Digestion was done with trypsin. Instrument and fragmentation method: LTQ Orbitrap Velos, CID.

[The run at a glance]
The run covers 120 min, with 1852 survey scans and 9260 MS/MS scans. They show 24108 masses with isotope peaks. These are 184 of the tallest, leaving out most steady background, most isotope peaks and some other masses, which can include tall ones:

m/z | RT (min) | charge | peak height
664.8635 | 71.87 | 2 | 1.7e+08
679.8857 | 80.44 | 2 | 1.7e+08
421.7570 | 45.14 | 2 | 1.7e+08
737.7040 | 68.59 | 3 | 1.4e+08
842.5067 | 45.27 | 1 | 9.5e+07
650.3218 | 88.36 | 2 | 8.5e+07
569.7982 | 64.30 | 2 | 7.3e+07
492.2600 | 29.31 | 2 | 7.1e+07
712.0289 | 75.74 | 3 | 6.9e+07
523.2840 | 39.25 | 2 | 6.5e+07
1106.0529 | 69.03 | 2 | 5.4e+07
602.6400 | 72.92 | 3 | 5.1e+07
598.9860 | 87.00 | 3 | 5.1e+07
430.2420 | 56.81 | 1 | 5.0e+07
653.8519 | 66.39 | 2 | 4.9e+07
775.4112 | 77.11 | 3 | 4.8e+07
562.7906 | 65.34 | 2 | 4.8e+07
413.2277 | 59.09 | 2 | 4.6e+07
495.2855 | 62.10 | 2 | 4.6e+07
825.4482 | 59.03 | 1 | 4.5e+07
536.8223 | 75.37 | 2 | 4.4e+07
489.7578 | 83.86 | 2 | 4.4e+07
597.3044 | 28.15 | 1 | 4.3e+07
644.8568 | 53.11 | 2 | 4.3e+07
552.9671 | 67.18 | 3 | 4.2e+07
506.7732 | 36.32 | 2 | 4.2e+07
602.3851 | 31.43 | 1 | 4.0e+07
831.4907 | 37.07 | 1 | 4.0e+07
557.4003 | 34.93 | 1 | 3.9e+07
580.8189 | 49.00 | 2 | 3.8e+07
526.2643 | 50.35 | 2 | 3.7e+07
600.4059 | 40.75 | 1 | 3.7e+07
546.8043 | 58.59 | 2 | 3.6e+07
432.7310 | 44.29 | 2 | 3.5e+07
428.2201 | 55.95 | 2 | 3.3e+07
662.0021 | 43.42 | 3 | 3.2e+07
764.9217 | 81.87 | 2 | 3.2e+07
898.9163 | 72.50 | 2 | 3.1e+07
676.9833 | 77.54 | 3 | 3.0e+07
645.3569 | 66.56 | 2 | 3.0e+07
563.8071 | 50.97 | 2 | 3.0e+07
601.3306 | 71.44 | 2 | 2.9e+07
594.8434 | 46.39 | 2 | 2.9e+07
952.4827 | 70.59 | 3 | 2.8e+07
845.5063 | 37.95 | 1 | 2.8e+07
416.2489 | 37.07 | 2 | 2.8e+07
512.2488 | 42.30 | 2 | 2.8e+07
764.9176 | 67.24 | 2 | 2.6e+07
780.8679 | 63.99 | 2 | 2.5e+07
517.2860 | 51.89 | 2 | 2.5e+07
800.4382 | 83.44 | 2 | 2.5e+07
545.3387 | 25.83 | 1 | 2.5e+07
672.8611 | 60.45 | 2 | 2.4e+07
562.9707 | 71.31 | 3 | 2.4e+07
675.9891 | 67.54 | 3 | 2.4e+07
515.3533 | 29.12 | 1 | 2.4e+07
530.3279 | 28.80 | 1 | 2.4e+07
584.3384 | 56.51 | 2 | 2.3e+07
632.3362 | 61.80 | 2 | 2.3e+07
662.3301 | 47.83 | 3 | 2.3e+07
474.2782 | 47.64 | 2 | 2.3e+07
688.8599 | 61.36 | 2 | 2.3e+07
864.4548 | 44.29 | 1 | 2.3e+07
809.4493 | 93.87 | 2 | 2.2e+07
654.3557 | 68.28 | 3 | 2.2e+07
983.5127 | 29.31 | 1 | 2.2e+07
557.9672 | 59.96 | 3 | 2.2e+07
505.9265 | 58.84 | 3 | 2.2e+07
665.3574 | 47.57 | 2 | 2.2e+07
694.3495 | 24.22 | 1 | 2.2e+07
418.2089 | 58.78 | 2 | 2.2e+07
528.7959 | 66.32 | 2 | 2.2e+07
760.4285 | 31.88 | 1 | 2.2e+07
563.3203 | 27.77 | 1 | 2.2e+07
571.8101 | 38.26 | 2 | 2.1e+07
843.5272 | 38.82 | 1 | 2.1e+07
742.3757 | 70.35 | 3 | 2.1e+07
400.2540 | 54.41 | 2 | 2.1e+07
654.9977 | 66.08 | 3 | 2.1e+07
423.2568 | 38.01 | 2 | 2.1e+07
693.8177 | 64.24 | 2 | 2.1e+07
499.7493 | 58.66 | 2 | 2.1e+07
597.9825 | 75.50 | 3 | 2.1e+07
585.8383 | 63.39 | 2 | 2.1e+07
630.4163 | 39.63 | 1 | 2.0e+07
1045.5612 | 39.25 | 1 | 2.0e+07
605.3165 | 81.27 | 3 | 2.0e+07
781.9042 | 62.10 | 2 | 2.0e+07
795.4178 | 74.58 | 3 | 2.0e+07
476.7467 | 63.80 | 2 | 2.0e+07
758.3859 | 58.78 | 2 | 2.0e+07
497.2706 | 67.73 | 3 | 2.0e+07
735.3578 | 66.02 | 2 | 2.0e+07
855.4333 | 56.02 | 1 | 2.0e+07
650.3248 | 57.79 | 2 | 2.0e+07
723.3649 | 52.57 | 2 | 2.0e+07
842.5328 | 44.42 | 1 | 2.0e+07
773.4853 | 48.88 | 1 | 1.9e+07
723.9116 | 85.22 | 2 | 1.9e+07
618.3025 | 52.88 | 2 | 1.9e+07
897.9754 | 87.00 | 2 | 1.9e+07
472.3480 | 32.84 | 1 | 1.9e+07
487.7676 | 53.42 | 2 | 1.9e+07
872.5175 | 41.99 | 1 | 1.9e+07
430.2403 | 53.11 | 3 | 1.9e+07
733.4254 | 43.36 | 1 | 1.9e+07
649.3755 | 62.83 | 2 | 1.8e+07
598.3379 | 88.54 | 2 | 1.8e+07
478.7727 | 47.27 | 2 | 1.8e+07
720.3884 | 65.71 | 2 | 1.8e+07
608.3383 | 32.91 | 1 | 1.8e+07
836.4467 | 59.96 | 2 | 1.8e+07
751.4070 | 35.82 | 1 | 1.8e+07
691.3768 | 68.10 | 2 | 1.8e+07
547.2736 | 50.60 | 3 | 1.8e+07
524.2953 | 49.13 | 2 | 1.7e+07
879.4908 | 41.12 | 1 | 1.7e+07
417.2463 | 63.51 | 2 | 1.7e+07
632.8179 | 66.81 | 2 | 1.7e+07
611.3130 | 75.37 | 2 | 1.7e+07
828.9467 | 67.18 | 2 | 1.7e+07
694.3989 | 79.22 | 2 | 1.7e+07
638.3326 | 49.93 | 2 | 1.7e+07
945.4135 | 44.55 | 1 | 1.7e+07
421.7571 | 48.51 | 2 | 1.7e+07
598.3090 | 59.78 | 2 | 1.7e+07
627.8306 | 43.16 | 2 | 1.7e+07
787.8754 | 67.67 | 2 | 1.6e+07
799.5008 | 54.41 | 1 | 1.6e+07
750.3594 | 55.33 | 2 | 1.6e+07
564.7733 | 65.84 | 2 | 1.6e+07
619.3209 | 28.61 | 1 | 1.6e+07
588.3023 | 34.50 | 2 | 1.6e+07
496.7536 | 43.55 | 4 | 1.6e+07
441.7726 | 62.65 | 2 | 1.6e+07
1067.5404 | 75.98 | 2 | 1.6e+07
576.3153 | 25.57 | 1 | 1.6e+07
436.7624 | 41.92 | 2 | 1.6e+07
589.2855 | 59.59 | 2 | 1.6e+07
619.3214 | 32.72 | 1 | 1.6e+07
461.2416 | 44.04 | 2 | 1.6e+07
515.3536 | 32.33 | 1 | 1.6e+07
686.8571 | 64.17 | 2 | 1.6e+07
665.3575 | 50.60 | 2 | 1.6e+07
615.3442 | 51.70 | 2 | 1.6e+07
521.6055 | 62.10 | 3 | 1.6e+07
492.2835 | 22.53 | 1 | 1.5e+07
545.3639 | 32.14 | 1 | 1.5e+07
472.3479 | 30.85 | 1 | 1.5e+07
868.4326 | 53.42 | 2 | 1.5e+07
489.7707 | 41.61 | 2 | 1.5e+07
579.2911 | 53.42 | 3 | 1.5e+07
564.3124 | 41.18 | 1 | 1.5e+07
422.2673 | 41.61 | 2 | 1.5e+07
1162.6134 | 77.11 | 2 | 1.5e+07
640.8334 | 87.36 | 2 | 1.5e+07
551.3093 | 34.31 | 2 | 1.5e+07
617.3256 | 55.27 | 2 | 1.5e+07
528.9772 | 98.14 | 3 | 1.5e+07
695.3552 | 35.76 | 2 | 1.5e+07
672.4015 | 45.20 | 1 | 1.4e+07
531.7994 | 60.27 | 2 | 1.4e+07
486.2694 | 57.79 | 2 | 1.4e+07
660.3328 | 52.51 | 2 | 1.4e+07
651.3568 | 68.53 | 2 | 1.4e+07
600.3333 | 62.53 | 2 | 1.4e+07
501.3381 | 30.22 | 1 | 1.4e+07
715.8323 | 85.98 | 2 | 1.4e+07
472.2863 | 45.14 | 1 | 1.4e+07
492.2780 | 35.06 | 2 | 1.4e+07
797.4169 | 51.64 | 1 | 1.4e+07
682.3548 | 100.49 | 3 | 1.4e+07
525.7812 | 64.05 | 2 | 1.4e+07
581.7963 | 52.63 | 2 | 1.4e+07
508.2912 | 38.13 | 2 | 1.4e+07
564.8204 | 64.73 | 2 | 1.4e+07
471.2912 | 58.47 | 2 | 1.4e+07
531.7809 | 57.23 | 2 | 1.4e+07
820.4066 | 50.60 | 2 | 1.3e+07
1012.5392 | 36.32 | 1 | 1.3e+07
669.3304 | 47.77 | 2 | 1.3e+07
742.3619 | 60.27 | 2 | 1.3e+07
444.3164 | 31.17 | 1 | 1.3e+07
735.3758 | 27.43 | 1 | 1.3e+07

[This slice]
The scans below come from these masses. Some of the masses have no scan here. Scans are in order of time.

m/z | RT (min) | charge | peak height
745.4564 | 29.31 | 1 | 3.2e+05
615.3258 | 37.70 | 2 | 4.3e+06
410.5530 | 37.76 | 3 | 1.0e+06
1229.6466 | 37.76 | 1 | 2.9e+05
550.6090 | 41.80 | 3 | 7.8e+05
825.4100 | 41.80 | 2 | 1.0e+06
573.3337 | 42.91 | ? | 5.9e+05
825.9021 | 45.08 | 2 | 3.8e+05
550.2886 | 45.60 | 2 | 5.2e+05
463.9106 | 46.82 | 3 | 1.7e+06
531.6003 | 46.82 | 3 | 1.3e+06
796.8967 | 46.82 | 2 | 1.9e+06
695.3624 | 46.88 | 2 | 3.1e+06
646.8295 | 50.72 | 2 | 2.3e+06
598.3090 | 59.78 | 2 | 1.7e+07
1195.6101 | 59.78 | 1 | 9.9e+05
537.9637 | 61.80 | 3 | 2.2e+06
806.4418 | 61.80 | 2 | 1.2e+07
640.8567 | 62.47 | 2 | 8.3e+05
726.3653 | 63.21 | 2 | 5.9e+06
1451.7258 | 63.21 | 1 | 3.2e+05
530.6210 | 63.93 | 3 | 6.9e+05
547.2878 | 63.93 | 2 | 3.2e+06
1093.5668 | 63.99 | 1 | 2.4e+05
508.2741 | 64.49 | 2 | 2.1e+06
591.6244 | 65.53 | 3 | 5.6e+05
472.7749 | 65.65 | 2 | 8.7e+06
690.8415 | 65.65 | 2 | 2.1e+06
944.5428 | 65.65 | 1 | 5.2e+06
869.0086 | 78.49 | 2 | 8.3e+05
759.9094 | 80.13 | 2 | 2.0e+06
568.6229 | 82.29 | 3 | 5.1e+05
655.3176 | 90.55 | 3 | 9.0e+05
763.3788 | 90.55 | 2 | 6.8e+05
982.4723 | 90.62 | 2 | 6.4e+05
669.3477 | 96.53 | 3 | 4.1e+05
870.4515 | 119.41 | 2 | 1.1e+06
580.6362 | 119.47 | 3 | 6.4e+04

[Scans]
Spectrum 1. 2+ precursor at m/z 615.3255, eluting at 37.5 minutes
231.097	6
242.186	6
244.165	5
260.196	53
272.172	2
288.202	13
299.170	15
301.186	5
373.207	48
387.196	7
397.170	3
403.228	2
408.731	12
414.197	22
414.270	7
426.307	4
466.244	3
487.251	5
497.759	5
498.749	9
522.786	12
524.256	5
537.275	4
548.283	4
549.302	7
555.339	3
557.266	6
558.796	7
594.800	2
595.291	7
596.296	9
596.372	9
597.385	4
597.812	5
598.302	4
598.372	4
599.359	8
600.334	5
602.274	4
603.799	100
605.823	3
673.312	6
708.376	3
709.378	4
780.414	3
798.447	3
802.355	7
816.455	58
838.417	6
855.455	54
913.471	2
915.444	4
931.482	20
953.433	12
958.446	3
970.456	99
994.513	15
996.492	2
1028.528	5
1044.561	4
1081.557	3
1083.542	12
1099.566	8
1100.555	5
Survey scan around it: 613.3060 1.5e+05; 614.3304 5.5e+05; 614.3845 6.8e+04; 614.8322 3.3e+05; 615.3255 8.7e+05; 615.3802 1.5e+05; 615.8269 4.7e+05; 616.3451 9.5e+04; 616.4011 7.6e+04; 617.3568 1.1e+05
Putative IDs: {"NAIDPSRTDIK": "confident"}
Fragment assignments: y2-H2O = 242.186 | y2 = 260.196 | b3 = 299.170 | b4-NH3 = 397.170 | y7²⁺ = 408.731 | b4 = 414.197 | y8²⁺ = 466.244 | y9²⁺ = 522.786 | y10-H2O²⁺ = 549.302 | PSRTD internal = 557.266 | y7-H2O = 798.447 | y7 = 816.455 | y8-H2O = 913.471 | y8 = 931.482 | b9-NH3 = 953.433 | b9 = 970.456 | y9 = 1044.561 | b10 = 1083.542

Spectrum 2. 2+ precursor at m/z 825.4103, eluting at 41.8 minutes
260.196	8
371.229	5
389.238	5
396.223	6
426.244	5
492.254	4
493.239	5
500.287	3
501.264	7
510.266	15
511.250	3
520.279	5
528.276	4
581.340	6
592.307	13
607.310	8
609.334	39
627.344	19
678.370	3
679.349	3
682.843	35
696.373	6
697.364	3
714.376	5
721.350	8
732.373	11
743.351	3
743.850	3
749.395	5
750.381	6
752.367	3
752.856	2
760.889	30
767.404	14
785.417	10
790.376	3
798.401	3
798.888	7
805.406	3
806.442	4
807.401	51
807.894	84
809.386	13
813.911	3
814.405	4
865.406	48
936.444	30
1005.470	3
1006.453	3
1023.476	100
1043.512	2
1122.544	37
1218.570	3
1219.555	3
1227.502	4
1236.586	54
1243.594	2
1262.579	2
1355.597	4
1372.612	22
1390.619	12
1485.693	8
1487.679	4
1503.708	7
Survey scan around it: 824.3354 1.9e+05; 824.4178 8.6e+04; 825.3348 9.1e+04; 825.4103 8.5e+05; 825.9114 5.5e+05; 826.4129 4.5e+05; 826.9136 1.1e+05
Putative IDs: {"EGVKNVSAGSNSMELK": "confident"}
Fragment assignments: y2 = 260.196 | y3-H2O = 371.229 | y3 = 389.238 | b4-H2O = 396.223 | b5-H2O = 510.266 | b5-NH3 = 511.250 | y4 = 520.279 | b5 = 528.276 | y5 = 607.310 | b6-H2O = 609.334 | b6 = 627.344 | y13²⁺ = 682.843 | b7 = 714.376 | y6 = 721.350 | y14²⁺ = 732.373 | b15-H2O²⁺ = 743.351 | b15-NH3²⁺ = 743.850 | y15²⁺ = 760.889 | b8-H2O = 767.404 | b8 = 785.417 | y7-H2O = 790.376 | y8 = 865.406 | y9 = 936.444 | y10-H2O = 1005.470 | y10-NH3 = 1006.453 | y10 = 1023.476 | b11 = 1043.512 | y11 = 1122.544 | y12-H2O = 1218.570 | y12-NH3 = 1219.555 | y12 = 1236.586 | b14-H2O = 1372.612 | b14 = 1390.619 | b15-H2O = 1485.693 | b15 = 1503.708

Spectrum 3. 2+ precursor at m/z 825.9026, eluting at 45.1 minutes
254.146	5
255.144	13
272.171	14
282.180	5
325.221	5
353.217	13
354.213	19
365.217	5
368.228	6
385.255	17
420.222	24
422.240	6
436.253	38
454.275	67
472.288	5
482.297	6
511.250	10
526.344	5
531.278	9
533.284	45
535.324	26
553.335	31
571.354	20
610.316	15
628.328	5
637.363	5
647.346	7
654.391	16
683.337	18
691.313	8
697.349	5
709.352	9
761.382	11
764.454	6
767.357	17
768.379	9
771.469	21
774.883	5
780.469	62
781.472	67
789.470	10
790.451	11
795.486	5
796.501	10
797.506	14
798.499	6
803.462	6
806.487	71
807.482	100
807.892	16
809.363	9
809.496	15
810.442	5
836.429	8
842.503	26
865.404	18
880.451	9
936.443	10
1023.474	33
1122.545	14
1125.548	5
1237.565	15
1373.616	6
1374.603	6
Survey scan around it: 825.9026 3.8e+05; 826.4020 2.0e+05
Compared with scan 2, the neutral mass is about 0.98 Da heavier. Recurring here: scan 2's y8, y9, y10 and y11. Shifted by that mass, divided by the ion's charge: that scan's b6 to 628.328, y12 to 1237.565, y13²⁺ to 683.337, y15²⁺ to 761.382.
Putative IDs: {"EGVKN[Deamidated]VSAGSNSMELK": "fairly confident"}
Fragment assignments: b5-H2O = 511.250 | b6-H2O = 610.316 | b6 = 628.328 | y13²⁺ = 683.337 | b7-H2O = 697.349 | y15²⁺ = 761.382 | b8-H2O = 768.379 | y8 = 865.404 | y9 = 936.443 | y10 = 1023.474 | y11 = 1122.545 | y12 = 1237.565

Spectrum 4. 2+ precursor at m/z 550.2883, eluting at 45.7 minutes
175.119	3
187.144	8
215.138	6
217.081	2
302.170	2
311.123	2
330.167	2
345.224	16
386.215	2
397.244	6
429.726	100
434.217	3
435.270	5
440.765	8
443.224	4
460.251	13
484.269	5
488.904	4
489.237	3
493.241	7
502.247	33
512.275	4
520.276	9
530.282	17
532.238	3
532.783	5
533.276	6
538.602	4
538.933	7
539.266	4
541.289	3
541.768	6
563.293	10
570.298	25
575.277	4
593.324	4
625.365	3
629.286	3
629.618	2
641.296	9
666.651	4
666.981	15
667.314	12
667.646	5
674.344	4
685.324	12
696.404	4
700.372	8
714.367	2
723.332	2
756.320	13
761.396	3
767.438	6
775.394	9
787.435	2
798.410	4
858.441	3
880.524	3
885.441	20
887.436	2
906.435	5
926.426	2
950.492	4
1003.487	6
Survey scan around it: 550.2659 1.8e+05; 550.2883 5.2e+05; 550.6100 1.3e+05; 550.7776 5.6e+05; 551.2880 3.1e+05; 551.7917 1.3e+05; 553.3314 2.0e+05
Putative IDs: {"TLSIDPSPNR": "confident"}
Fragment assignments: y1 = 175.119 | a2 = 187.144 | b2 = 215.138 | b3 = 302.170 | y3 = 386.215 | b4-H2O = 397.244 | y8-H2O²⁺ = 434.217 | y8²⁺ = 443.224 | b5-H2O = 512.275 | b5 = 530.282 | parent-H2O²⁺ = 541.289 | y5 = 570.298 | y6-H2O = 667.314 | y6 = 685.324 | b7 = 714.367 | y7 = 798.410 | y8 = 885.441

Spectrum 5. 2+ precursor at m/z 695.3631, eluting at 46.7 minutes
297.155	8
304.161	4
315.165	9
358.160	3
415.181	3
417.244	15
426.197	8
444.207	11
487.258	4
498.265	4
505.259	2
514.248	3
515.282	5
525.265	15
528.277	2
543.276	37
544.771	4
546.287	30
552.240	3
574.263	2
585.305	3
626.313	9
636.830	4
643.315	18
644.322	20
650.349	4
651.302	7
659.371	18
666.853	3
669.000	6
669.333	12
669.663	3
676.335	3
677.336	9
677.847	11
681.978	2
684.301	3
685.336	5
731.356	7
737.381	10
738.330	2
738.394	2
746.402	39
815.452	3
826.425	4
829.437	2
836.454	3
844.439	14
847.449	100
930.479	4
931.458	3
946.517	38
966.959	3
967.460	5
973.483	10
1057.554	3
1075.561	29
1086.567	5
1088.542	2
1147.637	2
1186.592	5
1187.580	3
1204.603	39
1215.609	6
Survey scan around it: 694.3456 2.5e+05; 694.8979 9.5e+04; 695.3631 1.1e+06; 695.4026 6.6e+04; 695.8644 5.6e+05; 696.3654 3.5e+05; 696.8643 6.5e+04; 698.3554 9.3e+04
Putative IDs: {"GKEEVTSIEIER": "confident"}
Fragment assignments: b3-H2O = 297.155 | y2 = 304.161 | b3 = 315.165 | EEV internal = 358.160 | y3 = 417.244 | b4-H2O = 426.197 | b4 = 444.207 | a5 = 515.282 | b5-H2O = 525.265 | y4-H2O = 528.277 | b5 = 543.276 | y4 = 546.287 | b6-H2O = 626.313 | b6 = 644.322 | y5 = 659.371 | y11²⁺ = 666.853 | b7 = 731.356 | y6 = 746.402 | b8-H2O = 826.425 | y7-H2O = 829.437 | b8 = 844.439 | y7 = 847.449 | y8 = 946.517 | b9 = 973.483 | y9-H2O = 1057.554 | y9 = 1075.561 | b10 = 1086.567 | y10-H2O = 1186.592 | y10-NH3 = 1187.580 | y10 = 1204.603 | b11 = 1215.609

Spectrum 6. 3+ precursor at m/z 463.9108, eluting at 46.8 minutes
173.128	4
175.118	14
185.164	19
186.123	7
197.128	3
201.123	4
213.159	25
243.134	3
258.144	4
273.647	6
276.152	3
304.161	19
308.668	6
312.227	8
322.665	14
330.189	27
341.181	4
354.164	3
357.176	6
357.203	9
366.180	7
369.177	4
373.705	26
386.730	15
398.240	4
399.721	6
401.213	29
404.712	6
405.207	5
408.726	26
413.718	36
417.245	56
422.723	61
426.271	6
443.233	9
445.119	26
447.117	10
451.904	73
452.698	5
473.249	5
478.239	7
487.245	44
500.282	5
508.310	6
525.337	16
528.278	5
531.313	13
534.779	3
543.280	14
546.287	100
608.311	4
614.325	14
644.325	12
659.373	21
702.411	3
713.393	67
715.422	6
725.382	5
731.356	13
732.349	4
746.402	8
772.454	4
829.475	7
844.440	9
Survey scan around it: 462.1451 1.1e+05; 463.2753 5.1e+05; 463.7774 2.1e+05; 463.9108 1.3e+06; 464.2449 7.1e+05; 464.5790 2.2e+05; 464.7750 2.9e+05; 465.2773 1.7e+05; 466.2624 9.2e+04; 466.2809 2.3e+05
The same neutral mass as scan 5, at another charge and at about the same time. The peaks in common include that scan's b6, b7, b8, y2, y3, y4, y5 and y6.
Putative IDs: {"GKEEVTSIEIER": "confident"}
Fragment assignments: VT-CO internal = 173.128 | y1 = 175.118 | b2 = 186.123 | VT internal = 201.123 | IE internal = 243.134 | KE internal = 258.144 | y4²⁺ = 273.647 | y2 = 304.161 | b6²⁺ = 322.665 | y5²⁺ = 330.189 | b7-H2O²⁺ = 357.176 | b7²⁺ = 366.180 | y6²⁺ = 373.705 | b8-H2O²⁺ = 413.718 | y3 = 417.245 | b8²⁺ = 422.723 | b9-H2O²⁺ = 478.239 | b9²⁺ = 487.245 | y4-H2O = 528.278 | b10-H2O²⁺ = 534.779 | b5 = 543.280 | y4 = 546.287 | b11²⁺ = 608.311 | b6 = 644.325 | y5 = 659.373 | b7 = 731.356 | y6 = 746.402 | b8 = 844.440

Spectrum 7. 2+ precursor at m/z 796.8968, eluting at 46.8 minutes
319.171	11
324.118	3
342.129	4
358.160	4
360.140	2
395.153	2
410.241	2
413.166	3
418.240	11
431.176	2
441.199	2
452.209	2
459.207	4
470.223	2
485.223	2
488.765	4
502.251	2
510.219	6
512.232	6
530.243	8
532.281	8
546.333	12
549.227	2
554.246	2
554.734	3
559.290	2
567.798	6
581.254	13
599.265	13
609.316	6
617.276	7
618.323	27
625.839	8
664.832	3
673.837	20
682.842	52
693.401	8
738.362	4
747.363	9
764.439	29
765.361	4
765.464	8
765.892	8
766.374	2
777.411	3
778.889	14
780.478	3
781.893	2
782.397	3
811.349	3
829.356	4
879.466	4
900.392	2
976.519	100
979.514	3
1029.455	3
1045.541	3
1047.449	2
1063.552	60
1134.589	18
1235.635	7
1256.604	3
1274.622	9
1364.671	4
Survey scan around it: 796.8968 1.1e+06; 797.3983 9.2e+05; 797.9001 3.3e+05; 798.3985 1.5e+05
Putative IDs: {"VEETASPDAFKVSGR": "confident"}
Fragment assignments: y3 = 319.171 | EET-H2O internal = 342.129 | b3 = 358.160 | EET internal = 360.140 | y4 = 418.240 | EETA internal = 431.176 | b4-H2O = 441.199 | b4 = 459.207 | y9²⁺ = 488.765 | a5 = 502.251 | b5-H2O = 512.232 | b5 = 530.243 | y10²⁺ = 532.281 | y5 = 546.333 | PDAFK internal = 559.290 | y11²⁺ = 567.798 | b6-H2O = 599.265 | y12-H2O²⁺ = 609.316 | b6 = 617.276 | y12²⁺ = 618.323 | y13-H2O²⁺ = 673.837 | y13²⁺ = 682.842 | y6 = 693.401 | y14-H2O²⁺ = 738.362 | y14²⁺ = 747.363 | y7 = 764.439 | b8-H2O = 811.349 | b8 = 829.356 | y8 = 879.466 | b9 = 900.392 | y9 = 976.519 | b10-H2O = 1029.455 | y10-H2O = 1045.541 | y10 = 1063.552 | y11 = 1134.589 | y12 = 1235.635 | b12-H2O = 1256.604 | b12 = 1274.622 | y13 = 1364.671

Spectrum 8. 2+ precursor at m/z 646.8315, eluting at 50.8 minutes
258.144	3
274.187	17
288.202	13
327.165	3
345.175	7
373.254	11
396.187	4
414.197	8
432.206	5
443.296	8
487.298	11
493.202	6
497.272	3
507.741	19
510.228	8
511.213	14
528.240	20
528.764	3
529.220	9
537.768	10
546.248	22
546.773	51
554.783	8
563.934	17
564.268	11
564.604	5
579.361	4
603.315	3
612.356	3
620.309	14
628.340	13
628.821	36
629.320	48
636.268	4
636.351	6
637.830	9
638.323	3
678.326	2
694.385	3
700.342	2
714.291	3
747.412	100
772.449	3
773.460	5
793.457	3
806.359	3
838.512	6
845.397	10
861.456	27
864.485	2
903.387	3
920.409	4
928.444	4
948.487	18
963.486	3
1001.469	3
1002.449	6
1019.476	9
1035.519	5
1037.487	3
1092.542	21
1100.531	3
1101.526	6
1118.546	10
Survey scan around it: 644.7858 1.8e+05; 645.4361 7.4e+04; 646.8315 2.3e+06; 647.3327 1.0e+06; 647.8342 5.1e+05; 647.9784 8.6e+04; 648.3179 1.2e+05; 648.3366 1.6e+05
Putative IDs: {"SLGSSNPYNVVR": "confident"}
Fragment assignments: b3 = 258.144 | y2 = 274.187 | b4-H2O = 327.165 | b4 = 345.175 | y3 = 373.254 | b5-H2O = 414.197 | b5 = 432.206 | y4 = 487.298 | b6-H2O = 528.240 | b6-NH3 = 529.220 | y10-H2O²⁺ = 537.768 | b6 = 546.248 | y10²⁺ = 546.773 | y11²⁺ = 603.315 | parent-H2O²⁺ = 637.830 | parent-NH3²⁺ = 638.323 | y6 = 747.412 | b8 = 806.359 | y7 = 861.456 | b9-NH3 = 903.387 | b9 = 920.409 | y8 = 948.487 | b10-H2O = 1001.469 | b10-NH3 = 1002.449 | b10 = 1019.476 | y9 = 1035.519 | y10 = 1092.542 | b11-H2O = 1100.531 | b11-NH3 = 1101.526 | b11 = 1118.546

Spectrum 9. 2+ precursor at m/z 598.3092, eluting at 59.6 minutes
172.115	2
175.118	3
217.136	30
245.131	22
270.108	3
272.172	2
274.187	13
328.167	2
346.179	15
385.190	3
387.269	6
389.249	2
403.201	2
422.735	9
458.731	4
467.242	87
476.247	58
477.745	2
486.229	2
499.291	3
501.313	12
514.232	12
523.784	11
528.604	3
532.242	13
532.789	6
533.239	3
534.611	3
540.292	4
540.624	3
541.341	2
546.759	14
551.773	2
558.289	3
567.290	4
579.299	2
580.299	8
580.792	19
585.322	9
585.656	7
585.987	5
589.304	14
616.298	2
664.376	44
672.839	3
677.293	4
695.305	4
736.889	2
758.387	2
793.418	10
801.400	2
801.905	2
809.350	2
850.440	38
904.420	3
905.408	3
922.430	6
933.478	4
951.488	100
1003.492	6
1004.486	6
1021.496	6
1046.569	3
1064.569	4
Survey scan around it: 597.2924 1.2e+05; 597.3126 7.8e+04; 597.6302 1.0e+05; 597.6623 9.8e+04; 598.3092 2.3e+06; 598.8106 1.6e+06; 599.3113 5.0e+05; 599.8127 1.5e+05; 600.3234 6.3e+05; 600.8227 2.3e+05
Putative IDs: {"MLTGEYNLVR": "confident"}
Fragment assignments: y1 = 175.118 | a2 = 217.136 | b2 = 245.131 | y2 = 274.187 | b3-H2O = 328.167 | b3 = 346.179 | b4-H2O = 385.190 | y3 = 387.269 | b4 = 403.201 | y8-H2O²⁺ = 467.242 | y8²⁺ = 476.247 | y4 = 501.313 | b5-H2O = 514.232 | y9-H2O²⁺ = 523.784 | b5 = 532.242 | y9²⁺ = 532.789 | parent-H2O²⁺ = 589.304 | y5 = 664.376 | b6-H2O = 677.293 | b6 = 695.305 | y6 = 793.418 | b7 = 809.350 | y7 = 850.440 | b8-H2O = 904.420 | b8-NH3 = 905.408 | b8 = 922.430 | y8-H2O = 933.478 | y8 = 951.488 | b9-H2O = 1003.492 | b9 = 1021.496 | y9-H2O = 1046.569 | y9 = 1064.569

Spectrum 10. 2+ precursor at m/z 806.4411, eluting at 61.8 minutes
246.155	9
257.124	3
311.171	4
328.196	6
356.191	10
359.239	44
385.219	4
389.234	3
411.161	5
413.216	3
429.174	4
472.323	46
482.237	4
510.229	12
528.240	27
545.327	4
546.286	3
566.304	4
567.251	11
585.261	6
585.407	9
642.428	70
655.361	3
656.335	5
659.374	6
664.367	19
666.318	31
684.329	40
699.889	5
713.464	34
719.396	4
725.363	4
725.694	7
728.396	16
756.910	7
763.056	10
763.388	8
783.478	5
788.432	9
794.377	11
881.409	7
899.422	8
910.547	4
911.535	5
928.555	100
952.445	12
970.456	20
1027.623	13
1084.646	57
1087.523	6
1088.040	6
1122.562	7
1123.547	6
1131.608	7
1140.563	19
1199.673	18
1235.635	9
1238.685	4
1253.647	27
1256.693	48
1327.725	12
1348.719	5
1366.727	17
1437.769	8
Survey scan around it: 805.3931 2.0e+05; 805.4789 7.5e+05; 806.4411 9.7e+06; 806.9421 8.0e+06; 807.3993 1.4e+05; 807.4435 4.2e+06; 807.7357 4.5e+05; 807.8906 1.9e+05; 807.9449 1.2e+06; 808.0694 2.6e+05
Putative IDs: {"VGGAAGDGVQSAGLIIAR": "confident"}
Fragment assignments: y2 = 246.155 | GGAA internal = 257.124 | a5 = 328.196 | b5 = 356.191 | y3 = 359.239 | a6 = 385.219 | b6 = 413.216 | y4 = 472.323 | b7-H2O = 510.229 | b7 = 528.240 | b8-H2O = 567.251 | b8 = 585.261 | y5 = 585.407 | y6 = 642.428 | y14-H2O²⁺ = 655.361 | a9 = 656.335 | y14²⁺ = 664.367 | b9-H2O = 666.318 | b9 = 684.329 | y15²⁺ = 699.889 | y7 = 713.464 | y16-H2O²⁺ = 719.396 | y16²⁺ = 728.396 | y17²⁺ = 756.910 | y8-NH3 = 783.478 | b10-H2O = 794.377 | b11-H2O = 881.409 | b11 = 899.422 | y9-H2O = 910.547 | y9-NH3 = 911.535 | y9 = 928.555 | b12-H2O = 952.445 | b12 = 970.456 | y10 = 1027.623 | y11 = 1084.646 | b14 = 1140.563 | y12 = 1199.673 | b15-H2O = 1235.635 | y13-H2O = 1238.685 | b15 = 1253.647 | y13 = 1256.693 | y14 = 1327.725 | b16-H2O = 1348.719 | b16 = 1366.727 | b17 = 1437.769

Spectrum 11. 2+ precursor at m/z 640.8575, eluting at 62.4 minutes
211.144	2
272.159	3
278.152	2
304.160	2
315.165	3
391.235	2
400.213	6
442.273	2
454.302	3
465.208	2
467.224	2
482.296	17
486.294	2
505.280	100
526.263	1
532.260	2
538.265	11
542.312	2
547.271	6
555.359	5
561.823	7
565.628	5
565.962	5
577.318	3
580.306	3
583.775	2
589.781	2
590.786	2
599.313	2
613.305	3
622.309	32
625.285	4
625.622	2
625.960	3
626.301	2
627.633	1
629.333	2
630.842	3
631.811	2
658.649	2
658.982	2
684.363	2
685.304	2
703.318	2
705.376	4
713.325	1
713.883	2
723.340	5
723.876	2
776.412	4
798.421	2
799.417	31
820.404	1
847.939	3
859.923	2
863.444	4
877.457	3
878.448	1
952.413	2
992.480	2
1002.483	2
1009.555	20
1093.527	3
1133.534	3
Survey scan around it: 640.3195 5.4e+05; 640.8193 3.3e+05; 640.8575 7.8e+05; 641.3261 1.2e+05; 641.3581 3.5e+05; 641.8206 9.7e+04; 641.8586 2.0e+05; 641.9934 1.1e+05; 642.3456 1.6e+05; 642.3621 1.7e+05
Putative IDs: {"TGLPLPPDTIEK": "doubtful"}
Fragment assignments: LP internal = 211.144 | b3 = 272.159 | y7²⁺ = 400.213 | a5 = 454.302 | b5 = 482.296 | y9²⁺ = 505.280 | y10²⁺ = 561.823 | y7 = 799.417 | y9 = 1009.555

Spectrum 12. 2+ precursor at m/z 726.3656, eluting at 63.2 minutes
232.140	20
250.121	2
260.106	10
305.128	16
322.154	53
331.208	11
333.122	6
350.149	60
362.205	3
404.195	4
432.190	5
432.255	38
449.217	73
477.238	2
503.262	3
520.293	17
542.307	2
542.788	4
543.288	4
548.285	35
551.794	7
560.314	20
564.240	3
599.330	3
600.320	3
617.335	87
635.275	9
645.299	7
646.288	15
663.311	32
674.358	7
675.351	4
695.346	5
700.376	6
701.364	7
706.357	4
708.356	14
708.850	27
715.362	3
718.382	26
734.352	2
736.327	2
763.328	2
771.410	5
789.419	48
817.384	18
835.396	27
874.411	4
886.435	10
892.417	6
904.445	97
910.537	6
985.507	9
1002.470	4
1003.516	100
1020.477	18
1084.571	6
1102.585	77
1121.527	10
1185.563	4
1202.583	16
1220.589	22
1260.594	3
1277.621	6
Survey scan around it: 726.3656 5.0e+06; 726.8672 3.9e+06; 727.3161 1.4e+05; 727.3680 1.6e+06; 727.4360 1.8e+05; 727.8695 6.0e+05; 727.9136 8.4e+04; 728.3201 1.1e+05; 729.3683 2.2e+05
Putative IDs: {"WYVVDATGQTVGR": "confident"}
Fragment assignments: y2 = 232.140 | a2 = 322.154 | y3 = 331.208 | b2 = 350.149 | YVV internal = 362.205 | y4 = 432.255 | b3 = 449.217 | a4 = 520.293 | y5-H2O = 542.307 | y11-H2O²⁺ = 542.788 | y5-NH3 = 543.288 | b4 = 548.285 | y11²⁺ = 551.794 | y5 = 560.314 | y6-H2O = 599.330 | y6 = 617.335 | b5-H2O = 645.299 | b5 = 663.311 | y7-H2O = 700.376 | a6 = 706.357 | y7 = 718.382 | b6 = 734.352 | y8-H2O = 771.410 | y8 = 789.419 | b7-H2O = 817.384 | b7 = 835.396 | b8-H2O = 874.411 | y9-H2O = 886.435 | b8 = 892.417 | y9 = 904.445 | y10-H2O = 985.507 | b9-H2O = 1002.470 | y10 = 1003.516 | b9 = 1020.477 | y11-H2O = 1084.571 | y11 = 1102.585 | b10 = 1121.527 | b11-H2O = 1202.583 | b11 = 1220.589 | b12-NH3 = 1260.594 | b12 = 1277.621

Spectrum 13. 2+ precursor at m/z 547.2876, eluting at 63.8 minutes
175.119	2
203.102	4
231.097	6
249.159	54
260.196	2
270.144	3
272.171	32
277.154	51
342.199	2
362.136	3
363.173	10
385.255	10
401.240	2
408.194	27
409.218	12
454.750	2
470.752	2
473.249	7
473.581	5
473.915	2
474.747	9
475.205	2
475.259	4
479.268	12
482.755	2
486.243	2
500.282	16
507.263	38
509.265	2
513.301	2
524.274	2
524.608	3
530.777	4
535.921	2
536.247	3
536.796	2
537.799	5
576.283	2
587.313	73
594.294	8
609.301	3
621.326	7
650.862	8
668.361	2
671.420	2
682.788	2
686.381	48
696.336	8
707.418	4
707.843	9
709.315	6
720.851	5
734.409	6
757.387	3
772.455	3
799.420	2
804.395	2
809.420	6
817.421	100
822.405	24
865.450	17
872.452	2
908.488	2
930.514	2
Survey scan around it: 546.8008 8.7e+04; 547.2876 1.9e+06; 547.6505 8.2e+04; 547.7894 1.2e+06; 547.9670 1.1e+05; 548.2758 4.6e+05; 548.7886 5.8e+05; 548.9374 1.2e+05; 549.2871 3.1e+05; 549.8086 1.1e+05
Putative IDs: {"YLMVSDIPR": "confident"}
Fragment assignments: y1 = 175.119 | a2 = 249.159 | y2 = 272.171 | b2 = 277.154 | y3 = 385.255 | b3 = 408.194 | y7²⁺ = 409.218 | a4 = 479.268 | y4 = 500.282 | b4 = 507.263 | b5-H2O = 576.283 | y5 = 587.313 | b5 = 594.294 | y6 = 686.381 | b6 = 709.315 | b7-H2O = 804.395 | y7 = 817.421 | b7 = 822.405 | y8 = 930.514

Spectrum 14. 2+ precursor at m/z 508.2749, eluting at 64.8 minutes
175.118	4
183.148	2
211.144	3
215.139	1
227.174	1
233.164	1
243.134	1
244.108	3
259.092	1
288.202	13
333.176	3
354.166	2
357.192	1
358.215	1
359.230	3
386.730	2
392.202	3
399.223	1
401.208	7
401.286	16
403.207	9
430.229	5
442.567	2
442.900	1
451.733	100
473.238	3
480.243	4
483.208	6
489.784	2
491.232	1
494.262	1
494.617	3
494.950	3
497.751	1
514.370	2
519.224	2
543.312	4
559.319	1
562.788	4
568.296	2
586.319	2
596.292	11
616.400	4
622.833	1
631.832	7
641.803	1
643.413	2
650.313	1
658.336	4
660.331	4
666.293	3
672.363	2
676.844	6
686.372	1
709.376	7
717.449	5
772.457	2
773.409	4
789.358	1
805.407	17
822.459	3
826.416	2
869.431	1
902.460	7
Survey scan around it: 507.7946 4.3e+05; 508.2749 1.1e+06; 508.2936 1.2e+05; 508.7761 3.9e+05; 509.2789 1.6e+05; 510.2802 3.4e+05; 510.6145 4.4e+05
Putative IDs: {"IPFN[Deamidated]IPGEK": "confident"}
Fragment assignments: a2 = 183.148 | b2 = 211.144 | y3 = 333.176 | b3 = 358.215 | y7²⁺ = 403.207 | y4 = 430.229 | y8²⁺ = 451.733 | b4 = 473.238 | y5 = 543.312 | b5 = 586.319 | y6 = 658.336 | y7 = 805.407 | b8 = 869.431 | y8 = 902.460

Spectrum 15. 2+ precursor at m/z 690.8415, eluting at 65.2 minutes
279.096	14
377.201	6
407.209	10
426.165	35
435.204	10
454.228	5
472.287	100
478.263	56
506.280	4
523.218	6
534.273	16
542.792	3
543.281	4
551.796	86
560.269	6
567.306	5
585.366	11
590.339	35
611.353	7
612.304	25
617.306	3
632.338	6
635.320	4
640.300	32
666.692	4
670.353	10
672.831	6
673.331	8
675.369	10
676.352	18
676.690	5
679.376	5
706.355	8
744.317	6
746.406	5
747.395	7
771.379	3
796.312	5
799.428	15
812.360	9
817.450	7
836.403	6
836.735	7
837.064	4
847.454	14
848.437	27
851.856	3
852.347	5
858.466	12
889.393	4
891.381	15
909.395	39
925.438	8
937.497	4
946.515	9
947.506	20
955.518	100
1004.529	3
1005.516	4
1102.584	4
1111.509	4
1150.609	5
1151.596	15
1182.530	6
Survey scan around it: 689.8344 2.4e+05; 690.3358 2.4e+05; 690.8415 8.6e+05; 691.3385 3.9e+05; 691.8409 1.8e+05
Putative IDs: {"YDFPGDTIPVTR": "fairly confident"}
Fragment assignments: b2 = 279.096 | b3 = 426.165 | y4 = 472.287 | y9²⁺ = 478.263 | b4 = 523.218 | y10-H2O²⁺ = 542.792 | y10-NH3²⁺ = 543.281 | y10²⁺ = 551.796 | y5 = 585.366 | b7 = 796.312 | y8 = 858.466 | b8-H2O = 891.381 | b8 = 909.395 | y9 = 955.518 | y10 = 1102.584

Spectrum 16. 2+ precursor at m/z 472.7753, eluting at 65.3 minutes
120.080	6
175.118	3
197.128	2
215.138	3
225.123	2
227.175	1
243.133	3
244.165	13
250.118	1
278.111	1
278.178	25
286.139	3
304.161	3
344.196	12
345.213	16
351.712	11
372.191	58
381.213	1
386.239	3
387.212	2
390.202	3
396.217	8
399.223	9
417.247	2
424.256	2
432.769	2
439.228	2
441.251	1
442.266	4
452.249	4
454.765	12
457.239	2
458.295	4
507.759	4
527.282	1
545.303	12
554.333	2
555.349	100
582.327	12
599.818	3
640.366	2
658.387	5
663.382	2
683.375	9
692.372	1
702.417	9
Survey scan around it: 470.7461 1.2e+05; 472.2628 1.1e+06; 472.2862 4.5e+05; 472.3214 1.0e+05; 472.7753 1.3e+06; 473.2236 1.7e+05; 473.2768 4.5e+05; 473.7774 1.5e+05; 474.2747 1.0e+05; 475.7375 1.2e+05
Putative IDs: {"ELFPLTPK": "fairly confident"}
Fragment assignments: imm F = 120.080 | a2 = 215.138 | b2-H2O = 225.123 | b2 = 243.133 | y2 = 244.165 | y5²⁺ = 278.178 | y3 = 345.213 | y6²⁺ = 351.712 | b3-H2O = 372.191 | b3 = 390.202 | y4 = 458.295 | y5 = 555.349 | b5-H2O = 582.327 | b6-H2O = 683.375 | y6 = 702.417

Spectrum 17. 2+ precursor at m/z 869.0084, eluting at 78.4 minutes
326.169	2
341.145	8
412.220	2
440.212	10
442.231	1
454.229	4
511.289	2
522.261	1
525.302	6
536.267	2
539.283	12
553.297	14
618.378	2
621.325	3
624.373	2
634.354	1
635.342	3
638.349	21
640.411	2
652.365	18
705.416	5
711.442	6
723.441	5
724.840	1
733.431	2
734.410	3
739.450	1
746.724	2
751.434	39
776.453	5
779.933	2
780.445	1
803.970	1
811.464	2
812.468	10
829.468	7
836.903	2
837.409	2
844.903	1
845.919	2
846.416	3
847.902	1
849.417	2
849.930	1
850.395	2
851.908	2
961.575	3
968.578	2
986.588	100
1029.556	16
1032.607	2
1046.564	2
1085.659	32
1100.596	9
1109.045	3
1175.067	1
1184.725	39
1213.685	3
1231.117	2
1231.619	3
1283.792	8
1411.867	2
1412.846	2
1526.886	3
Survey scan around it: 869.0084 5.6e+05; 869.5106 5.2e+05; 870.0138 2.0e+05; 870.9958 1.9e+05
Putative IDs: {"IPDQVVVPIASGSLLTK": "confident"}
Fragment assignments: b3 = 326.169 | PDQ internal = 341.145 | PDQV internal = 440.212 | DQVV internal = 442.231 | b4 = 454.229 | a5 = 525.302 | b5-NH3 = 536.267 | PDQVV internal = 539.283 | b5 = 553.297 | y6 = 618.378 | a6 = 624.373 | b6-H2O = 634.354 | b6-NH3 = 635.342 | PDQVVV internal = 638.349 | b6 = 652.365 | y7 = 705.416 | a7 = 723.441 | b7-H2O = 733.431 | b7-NH3 = 734.410 | b7 = 751.434 | y8 = 776.453 | y16²⁺ = 812.468 | b9 = 961.575 | y10-H2O = 968.578 | y10 = 986.588 | b10 = 1032.607 | y11 = 1085.659 | y12 = 1184.725 | y13 = 1283.792 | y14 = 1411.867 | y15 = 1526.886

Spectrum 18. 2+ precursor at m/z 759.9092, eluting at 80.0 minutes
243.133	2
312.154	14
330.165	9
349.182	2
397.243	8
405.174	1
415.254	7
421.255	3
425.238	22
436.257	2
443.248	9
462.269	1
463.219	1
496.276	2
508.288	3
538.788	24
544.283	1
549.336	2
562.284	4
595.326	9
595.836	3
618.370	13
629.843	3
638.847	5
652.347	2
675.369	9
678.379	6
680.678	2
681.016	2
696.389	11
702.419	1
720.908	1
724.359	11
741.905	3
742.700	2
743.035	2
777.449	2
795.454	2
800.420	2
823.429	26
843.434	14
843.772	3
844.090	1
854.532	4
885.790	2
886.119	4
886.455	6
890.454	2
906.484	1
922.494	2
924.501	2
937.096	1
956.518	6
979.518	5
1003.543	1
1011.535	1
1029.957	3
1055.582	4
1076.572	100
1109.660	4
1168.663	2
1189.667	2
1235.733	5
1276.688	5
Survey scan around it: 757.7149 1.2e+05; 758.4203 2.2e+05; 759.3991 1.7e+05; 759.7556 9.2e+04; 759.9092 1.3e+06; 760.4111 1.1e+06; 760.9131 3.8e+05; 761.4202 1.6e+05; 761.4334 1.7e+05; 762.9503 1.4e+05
Putative IDs: {"LESLPGVVESSFVR": "confident"}
Fragment assignments: b2 = 243.133 | b3-H2O = 312.154 | b3 = 330.165 | a4 = 415.254 | y3 = 421.255 | b4-H2O = 425.238 | b4 = 443.248 | y4 = 508.288 | y10²⁺ = 538.788 | y12-H2O²⁺ = 629.843 | y12²⁺ = 638.847 | b7-H2O = 678.379 | b7 = 696.389 | y6 = 724.359 | b8-H2O = 777.449 | b8 = 795.454 | y7 = 823.429 | b9-H2O = 906.484 | y8 = 922.494 | b9 = 924.501 | y9 = 979.518 | b10 = 1011.535 | y10 = 1076.572 | y12 = 1276.688

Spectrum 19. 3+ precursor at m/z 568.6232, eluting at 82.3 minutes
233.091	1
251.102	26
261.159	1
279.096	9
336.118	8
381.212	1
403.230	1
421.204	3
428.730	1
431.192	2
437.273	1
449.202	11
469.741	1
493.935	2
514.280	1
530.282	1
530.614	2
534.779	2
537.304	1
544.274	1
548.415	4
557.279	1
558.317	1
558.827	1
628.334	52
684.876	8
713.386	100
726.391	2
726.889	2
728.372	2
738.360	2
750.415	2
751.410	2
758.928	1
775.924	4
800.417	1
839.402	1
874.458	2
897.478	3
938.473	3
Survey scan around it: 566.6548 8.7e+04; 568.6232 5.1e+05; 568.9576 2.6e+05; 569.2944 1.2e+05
Putative IDs: {"DYGLIDSVITSHRID": "fairly confident"}
Fragment assignments: a2 = 251.102 | b2 = 279.096 | b3 = 336.118 | y3 = 403.230 | b4-H2O = 431.192 | b4 = 449.202 | y9²⁺ = 514.280 | y14³⁺ = 530.282 | y14³⁺ 13C = 530.614 | b5-H2O = 544.274 | y11²⁺ = 628.334 | y12²⁺ = 684.876 | y13²⁺ = 713.386 | y6 = 728.372

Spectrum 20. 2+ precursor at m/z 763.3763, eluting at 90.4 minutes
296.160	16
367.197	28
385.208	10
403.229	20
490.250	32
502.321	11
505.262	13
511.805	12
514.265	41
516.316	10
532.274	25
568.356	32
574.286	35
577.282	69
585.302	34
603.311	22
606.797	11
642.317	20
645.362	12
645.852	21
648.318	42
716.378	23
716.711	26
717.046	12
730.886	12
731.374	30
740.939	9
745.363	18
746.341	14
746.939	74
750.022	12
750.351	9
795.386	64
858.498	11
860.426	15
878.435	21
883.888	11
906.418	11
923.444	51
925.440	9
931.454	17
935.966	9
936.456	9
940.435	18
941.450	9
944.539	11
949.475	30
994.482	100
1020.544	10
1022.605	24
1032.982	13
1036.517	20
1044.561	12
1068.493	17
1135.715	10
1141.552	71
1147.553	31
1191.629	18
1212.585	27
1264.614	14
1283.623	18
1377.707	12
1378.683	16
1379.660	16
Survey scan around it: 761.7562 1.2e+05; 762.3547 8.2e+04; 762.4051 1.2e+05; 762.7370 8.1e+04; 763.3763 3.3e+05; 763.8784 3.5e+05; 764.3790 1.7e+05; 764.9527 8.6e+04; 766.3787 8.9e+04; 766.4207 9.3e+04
Putative IDs: {"ELAAFAQFASDLDK": "confident"}
Fragment assignments: b3-H2O = 296.160 | b4-H2O = 367.197 | b4 = 385.208 | y4 = 490.250 | b5-H2O = 514.265 | b5 = 532.274 | y5 = 577.282 | b6-H2O = 585.302 | b6 = 603.311 | y11²⁺ = 606.797 | y12²⁺ = 642.317 | y6 = 648.318 | b7 = 731.374 | y7 = 795.386 | b8-H2O = 860.426 | b8 = 878.435 | y8-NH3 = 906.418 | y8 = 923.444 | b9 = 949.475 | y9 = 994.482 | b10 = 1036.517 | y10 = 1141.552 | y11 = 1212.585 | b12 = 1264.614 | y12 = 1283.623

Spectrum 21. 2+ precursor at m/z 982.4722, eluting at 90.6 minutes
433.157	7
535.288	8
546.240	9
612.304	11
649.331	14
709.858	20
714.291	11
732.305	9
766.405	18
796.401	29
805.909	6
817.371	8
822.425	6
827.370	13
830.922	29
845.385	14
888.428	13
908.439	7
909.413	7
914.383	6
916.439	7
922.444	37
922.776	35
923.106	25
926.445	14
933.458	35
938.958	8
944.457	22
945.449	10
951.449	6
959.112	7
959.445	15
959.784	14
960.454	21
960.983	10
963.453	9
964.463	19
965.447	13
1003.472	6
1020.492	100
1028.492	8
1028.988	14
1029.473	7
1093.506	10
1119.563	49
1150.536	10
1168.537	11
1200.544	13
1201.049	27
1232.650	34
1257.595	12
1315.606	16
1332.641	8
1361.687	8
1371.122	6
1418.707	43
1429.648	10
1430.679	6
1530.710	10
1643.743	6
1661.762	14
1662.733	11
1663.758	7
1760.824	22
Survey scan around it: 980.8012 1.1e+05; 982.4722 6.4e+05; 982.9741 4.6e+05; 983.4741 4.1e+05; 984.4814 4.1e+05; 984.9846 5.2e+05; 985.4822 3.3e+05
Putative IDs: {"TSDEIGELVSHFNTMVGK": "confident"}
Fragment assignments: b4 = 433.157 | y5 = 535.288 | b5 = 546.240 | y6 = 649.331 | y13²⁺ = 709.858 | b7-H2O = 714.291 | b7 = 732.305 | y14²⁺ = 766.405 | y7 = 796.401 | b8-H2O = 827.370 | y15²⁺ = 830.922 | b8 = 845.385 | y16²⁺ = 888.428 | b17²⁺ = 909.413 | y8-NH3 = 916.439 | b9-H2O = 926.445 | y8 = 933.458 | b9 = 944.457 | y9-NH3 = 1003.472 | y9 = 1020.492 | y10 = 1119.563 | b11-H2O = 1150.536 | b11 = 1168.537 | y11 = 1232.650 | b12 = 1315.606 | y12 = 1361.687 | y13 = 1418.707 | b13 = 1429.648 | b14 = 1530.710 | b15-H2O = 1643.743 | b15 = 1661.762 | b16 = 1760.824

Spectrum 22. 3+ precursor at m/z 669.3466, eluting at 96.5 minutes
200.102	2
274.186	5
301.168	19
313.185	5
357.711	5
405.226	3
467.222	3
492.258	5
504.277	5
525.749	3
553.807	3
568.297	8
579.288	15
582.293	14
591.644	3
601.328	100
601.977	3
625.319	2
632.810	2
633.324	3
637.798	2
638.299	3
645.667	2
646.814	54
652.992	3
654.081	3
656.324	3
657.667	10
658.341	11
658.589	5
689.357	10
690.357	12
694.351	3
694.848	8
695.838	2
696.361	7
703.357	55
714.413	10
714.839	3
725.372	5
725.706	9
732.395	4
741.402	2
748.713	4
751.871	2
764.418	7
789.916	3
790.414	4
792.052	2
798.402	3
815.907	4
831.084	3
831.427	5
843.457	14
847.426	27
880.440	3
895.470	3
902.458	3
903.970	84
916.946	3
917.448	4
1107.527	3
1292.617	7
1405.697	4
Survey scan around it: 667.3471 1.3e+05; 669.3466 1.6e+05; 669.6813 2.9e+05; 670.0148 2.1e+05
Putative IDs: {"AQLDDIWHALEIPTEVR": "confident"}
Fragment assignments: b2 = 200.102 | y2 = 274.186 | y5²⁺ = 301.168 | b3 = 313.185 | y6²⁺ = 357.711 | y4 = 504.277 | b9²⁺ = 525.749 | b10²⁺ = 582.293 | y5 = 601.328 | b11-NH3²⁺ = 638.299 | y16³⁺ = 645.667 | b11²⁺ = 646.814 | b6 = 656.324 | b12-H2O²⁺ = 694.351 | b12-NH3²⁺ = 694.848 | b12²⁺ = 703.357 | y6 = 714.413 | y12²⁺ = 732.395 | y13²⁺ = 789.916 | y13²⁺ 13C = 790.414 | y7 = 843.457 | y14²⁺ = 847.426 | y15²⁺ = 903.970 | b11 = 1292.617 | b12 = 1405.697

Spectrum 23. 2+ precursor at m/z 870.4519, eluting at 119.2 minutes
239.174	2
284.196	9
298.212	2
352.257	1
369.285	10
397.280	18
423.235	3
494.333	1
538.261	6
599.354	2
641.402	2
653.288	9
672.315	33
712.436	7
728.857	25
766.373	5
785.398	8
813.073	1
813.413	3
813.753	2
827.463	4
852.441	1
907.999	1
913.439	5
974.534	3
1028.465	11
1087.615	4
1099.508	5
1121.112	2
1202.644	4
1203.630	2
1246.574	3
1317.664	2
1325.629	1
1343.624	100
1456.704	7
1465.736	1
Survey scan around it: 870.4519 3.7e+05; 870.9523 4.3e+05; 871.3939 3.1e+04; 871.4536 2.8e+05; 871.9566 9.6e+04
Putative IDs: {"VAILPFADFIN[Deamidated]DFTR": "confident"}
Fragment assignments: b3 = 284.196 | AIL internal = 298.212 | a4 = 369.285 | b4 = 397.280 | y3 = 423.235 | b5 = 494.333 | y4 = 538.261 | b6 = 641.402 | y5 = 653.288 | y11²⁺ = 672.315 | b7 = 712.436 | y12²⁺ = 728.857 | y6 = 766.373 | y13²⁺ = 785.398 | b8 = 827.463 | y7 = 913.439 | b9 = 974.534 | y8 = 1028.465 | b10 = 1087.615 | y9 = 1099.508 | b11 = 1202.644 | y10 = 1246.574 | b12 = 1317.664 | y11 = 1343.624 | y12 = 1456.704

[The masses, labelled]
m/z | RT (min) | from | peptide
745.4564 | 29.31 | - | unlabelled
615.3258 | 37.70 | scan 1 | NAIDPSRTDIK
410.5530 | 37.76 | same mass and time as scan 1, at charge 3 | NAIDPSRTDIK
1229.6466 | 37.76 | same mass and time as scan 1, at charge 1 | NAIDPSRTDIK
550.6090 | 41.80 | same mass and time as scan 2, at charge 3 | EGVKNVSAGSNSMELK
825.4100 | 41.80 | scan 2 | EGVKNVSAGSNSMELK
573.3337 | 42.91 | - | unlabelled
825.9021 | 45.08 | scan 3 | EGVKN[Deamidated]VSAGSNSMELK
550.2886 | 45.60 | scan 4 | TLSIDPSPNR
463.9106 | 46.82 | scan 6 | GKEEVTSIEIER
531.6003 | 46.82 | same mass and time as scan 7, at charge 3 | VEETASPDAFKVSGR
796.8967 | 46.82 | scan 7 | VEETASPDAFKVSGR
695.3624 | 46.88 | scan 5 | GKEEVTSIEIER
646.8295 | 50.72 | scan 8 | SLGSSNPYNVVR
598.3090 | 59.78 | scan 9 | MLTGEYNLVR
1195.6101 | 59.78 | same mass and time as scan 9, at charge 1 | MLTGEYNLVR
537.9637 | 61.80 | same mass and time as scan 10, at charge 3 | VGGAAGDGVQSAGLIIAR
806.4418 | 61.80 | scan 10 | VGGAAGDGVQSAGLIIAR
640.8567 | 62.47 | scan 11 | TGLPLPPDTIEK (only a guess)
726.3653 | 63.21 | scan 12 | WYVVDATGQTVGR
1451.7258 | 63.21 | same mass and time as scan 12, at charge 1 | WYVVDATGQTVGR
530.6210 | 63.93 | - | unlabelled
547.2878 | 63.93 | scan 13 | YLMVSDIPR
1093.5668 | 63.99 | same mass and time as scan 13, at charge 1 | YLMVSDIPR
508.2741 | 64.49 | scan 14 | IPFN[Deamidated]IPGEK
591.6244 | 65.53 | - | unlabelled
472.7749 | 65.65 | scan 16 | ELFPLTPK
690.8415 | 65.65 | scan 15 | YDFPGDTIPVTR
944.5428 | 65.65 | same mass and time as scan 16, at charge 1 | ELFPLTPK
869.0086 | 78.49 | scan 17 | IPDQVVVPIASGSLLTK
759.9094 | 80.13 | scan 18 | LESLPGVVESSFVR
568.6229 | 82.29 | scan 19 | DYGLIDSVITSHRID
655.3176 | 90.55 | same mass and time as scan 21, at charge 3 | TSDEIGELVSHFNTMVGK
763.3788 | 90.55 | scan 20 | ELAAFAQFASDLDK
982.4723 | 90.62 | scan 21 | TSDEIGELVSHFNTMVGK
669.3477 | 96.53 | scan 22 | AQLDDIWHALEIPTEVR
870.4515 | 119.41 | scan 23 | VAILPFADFIN[Deamidated]DFTR
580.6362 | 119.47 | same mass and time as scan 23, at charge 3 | VAILPFADFIN[Deamidated]DFTR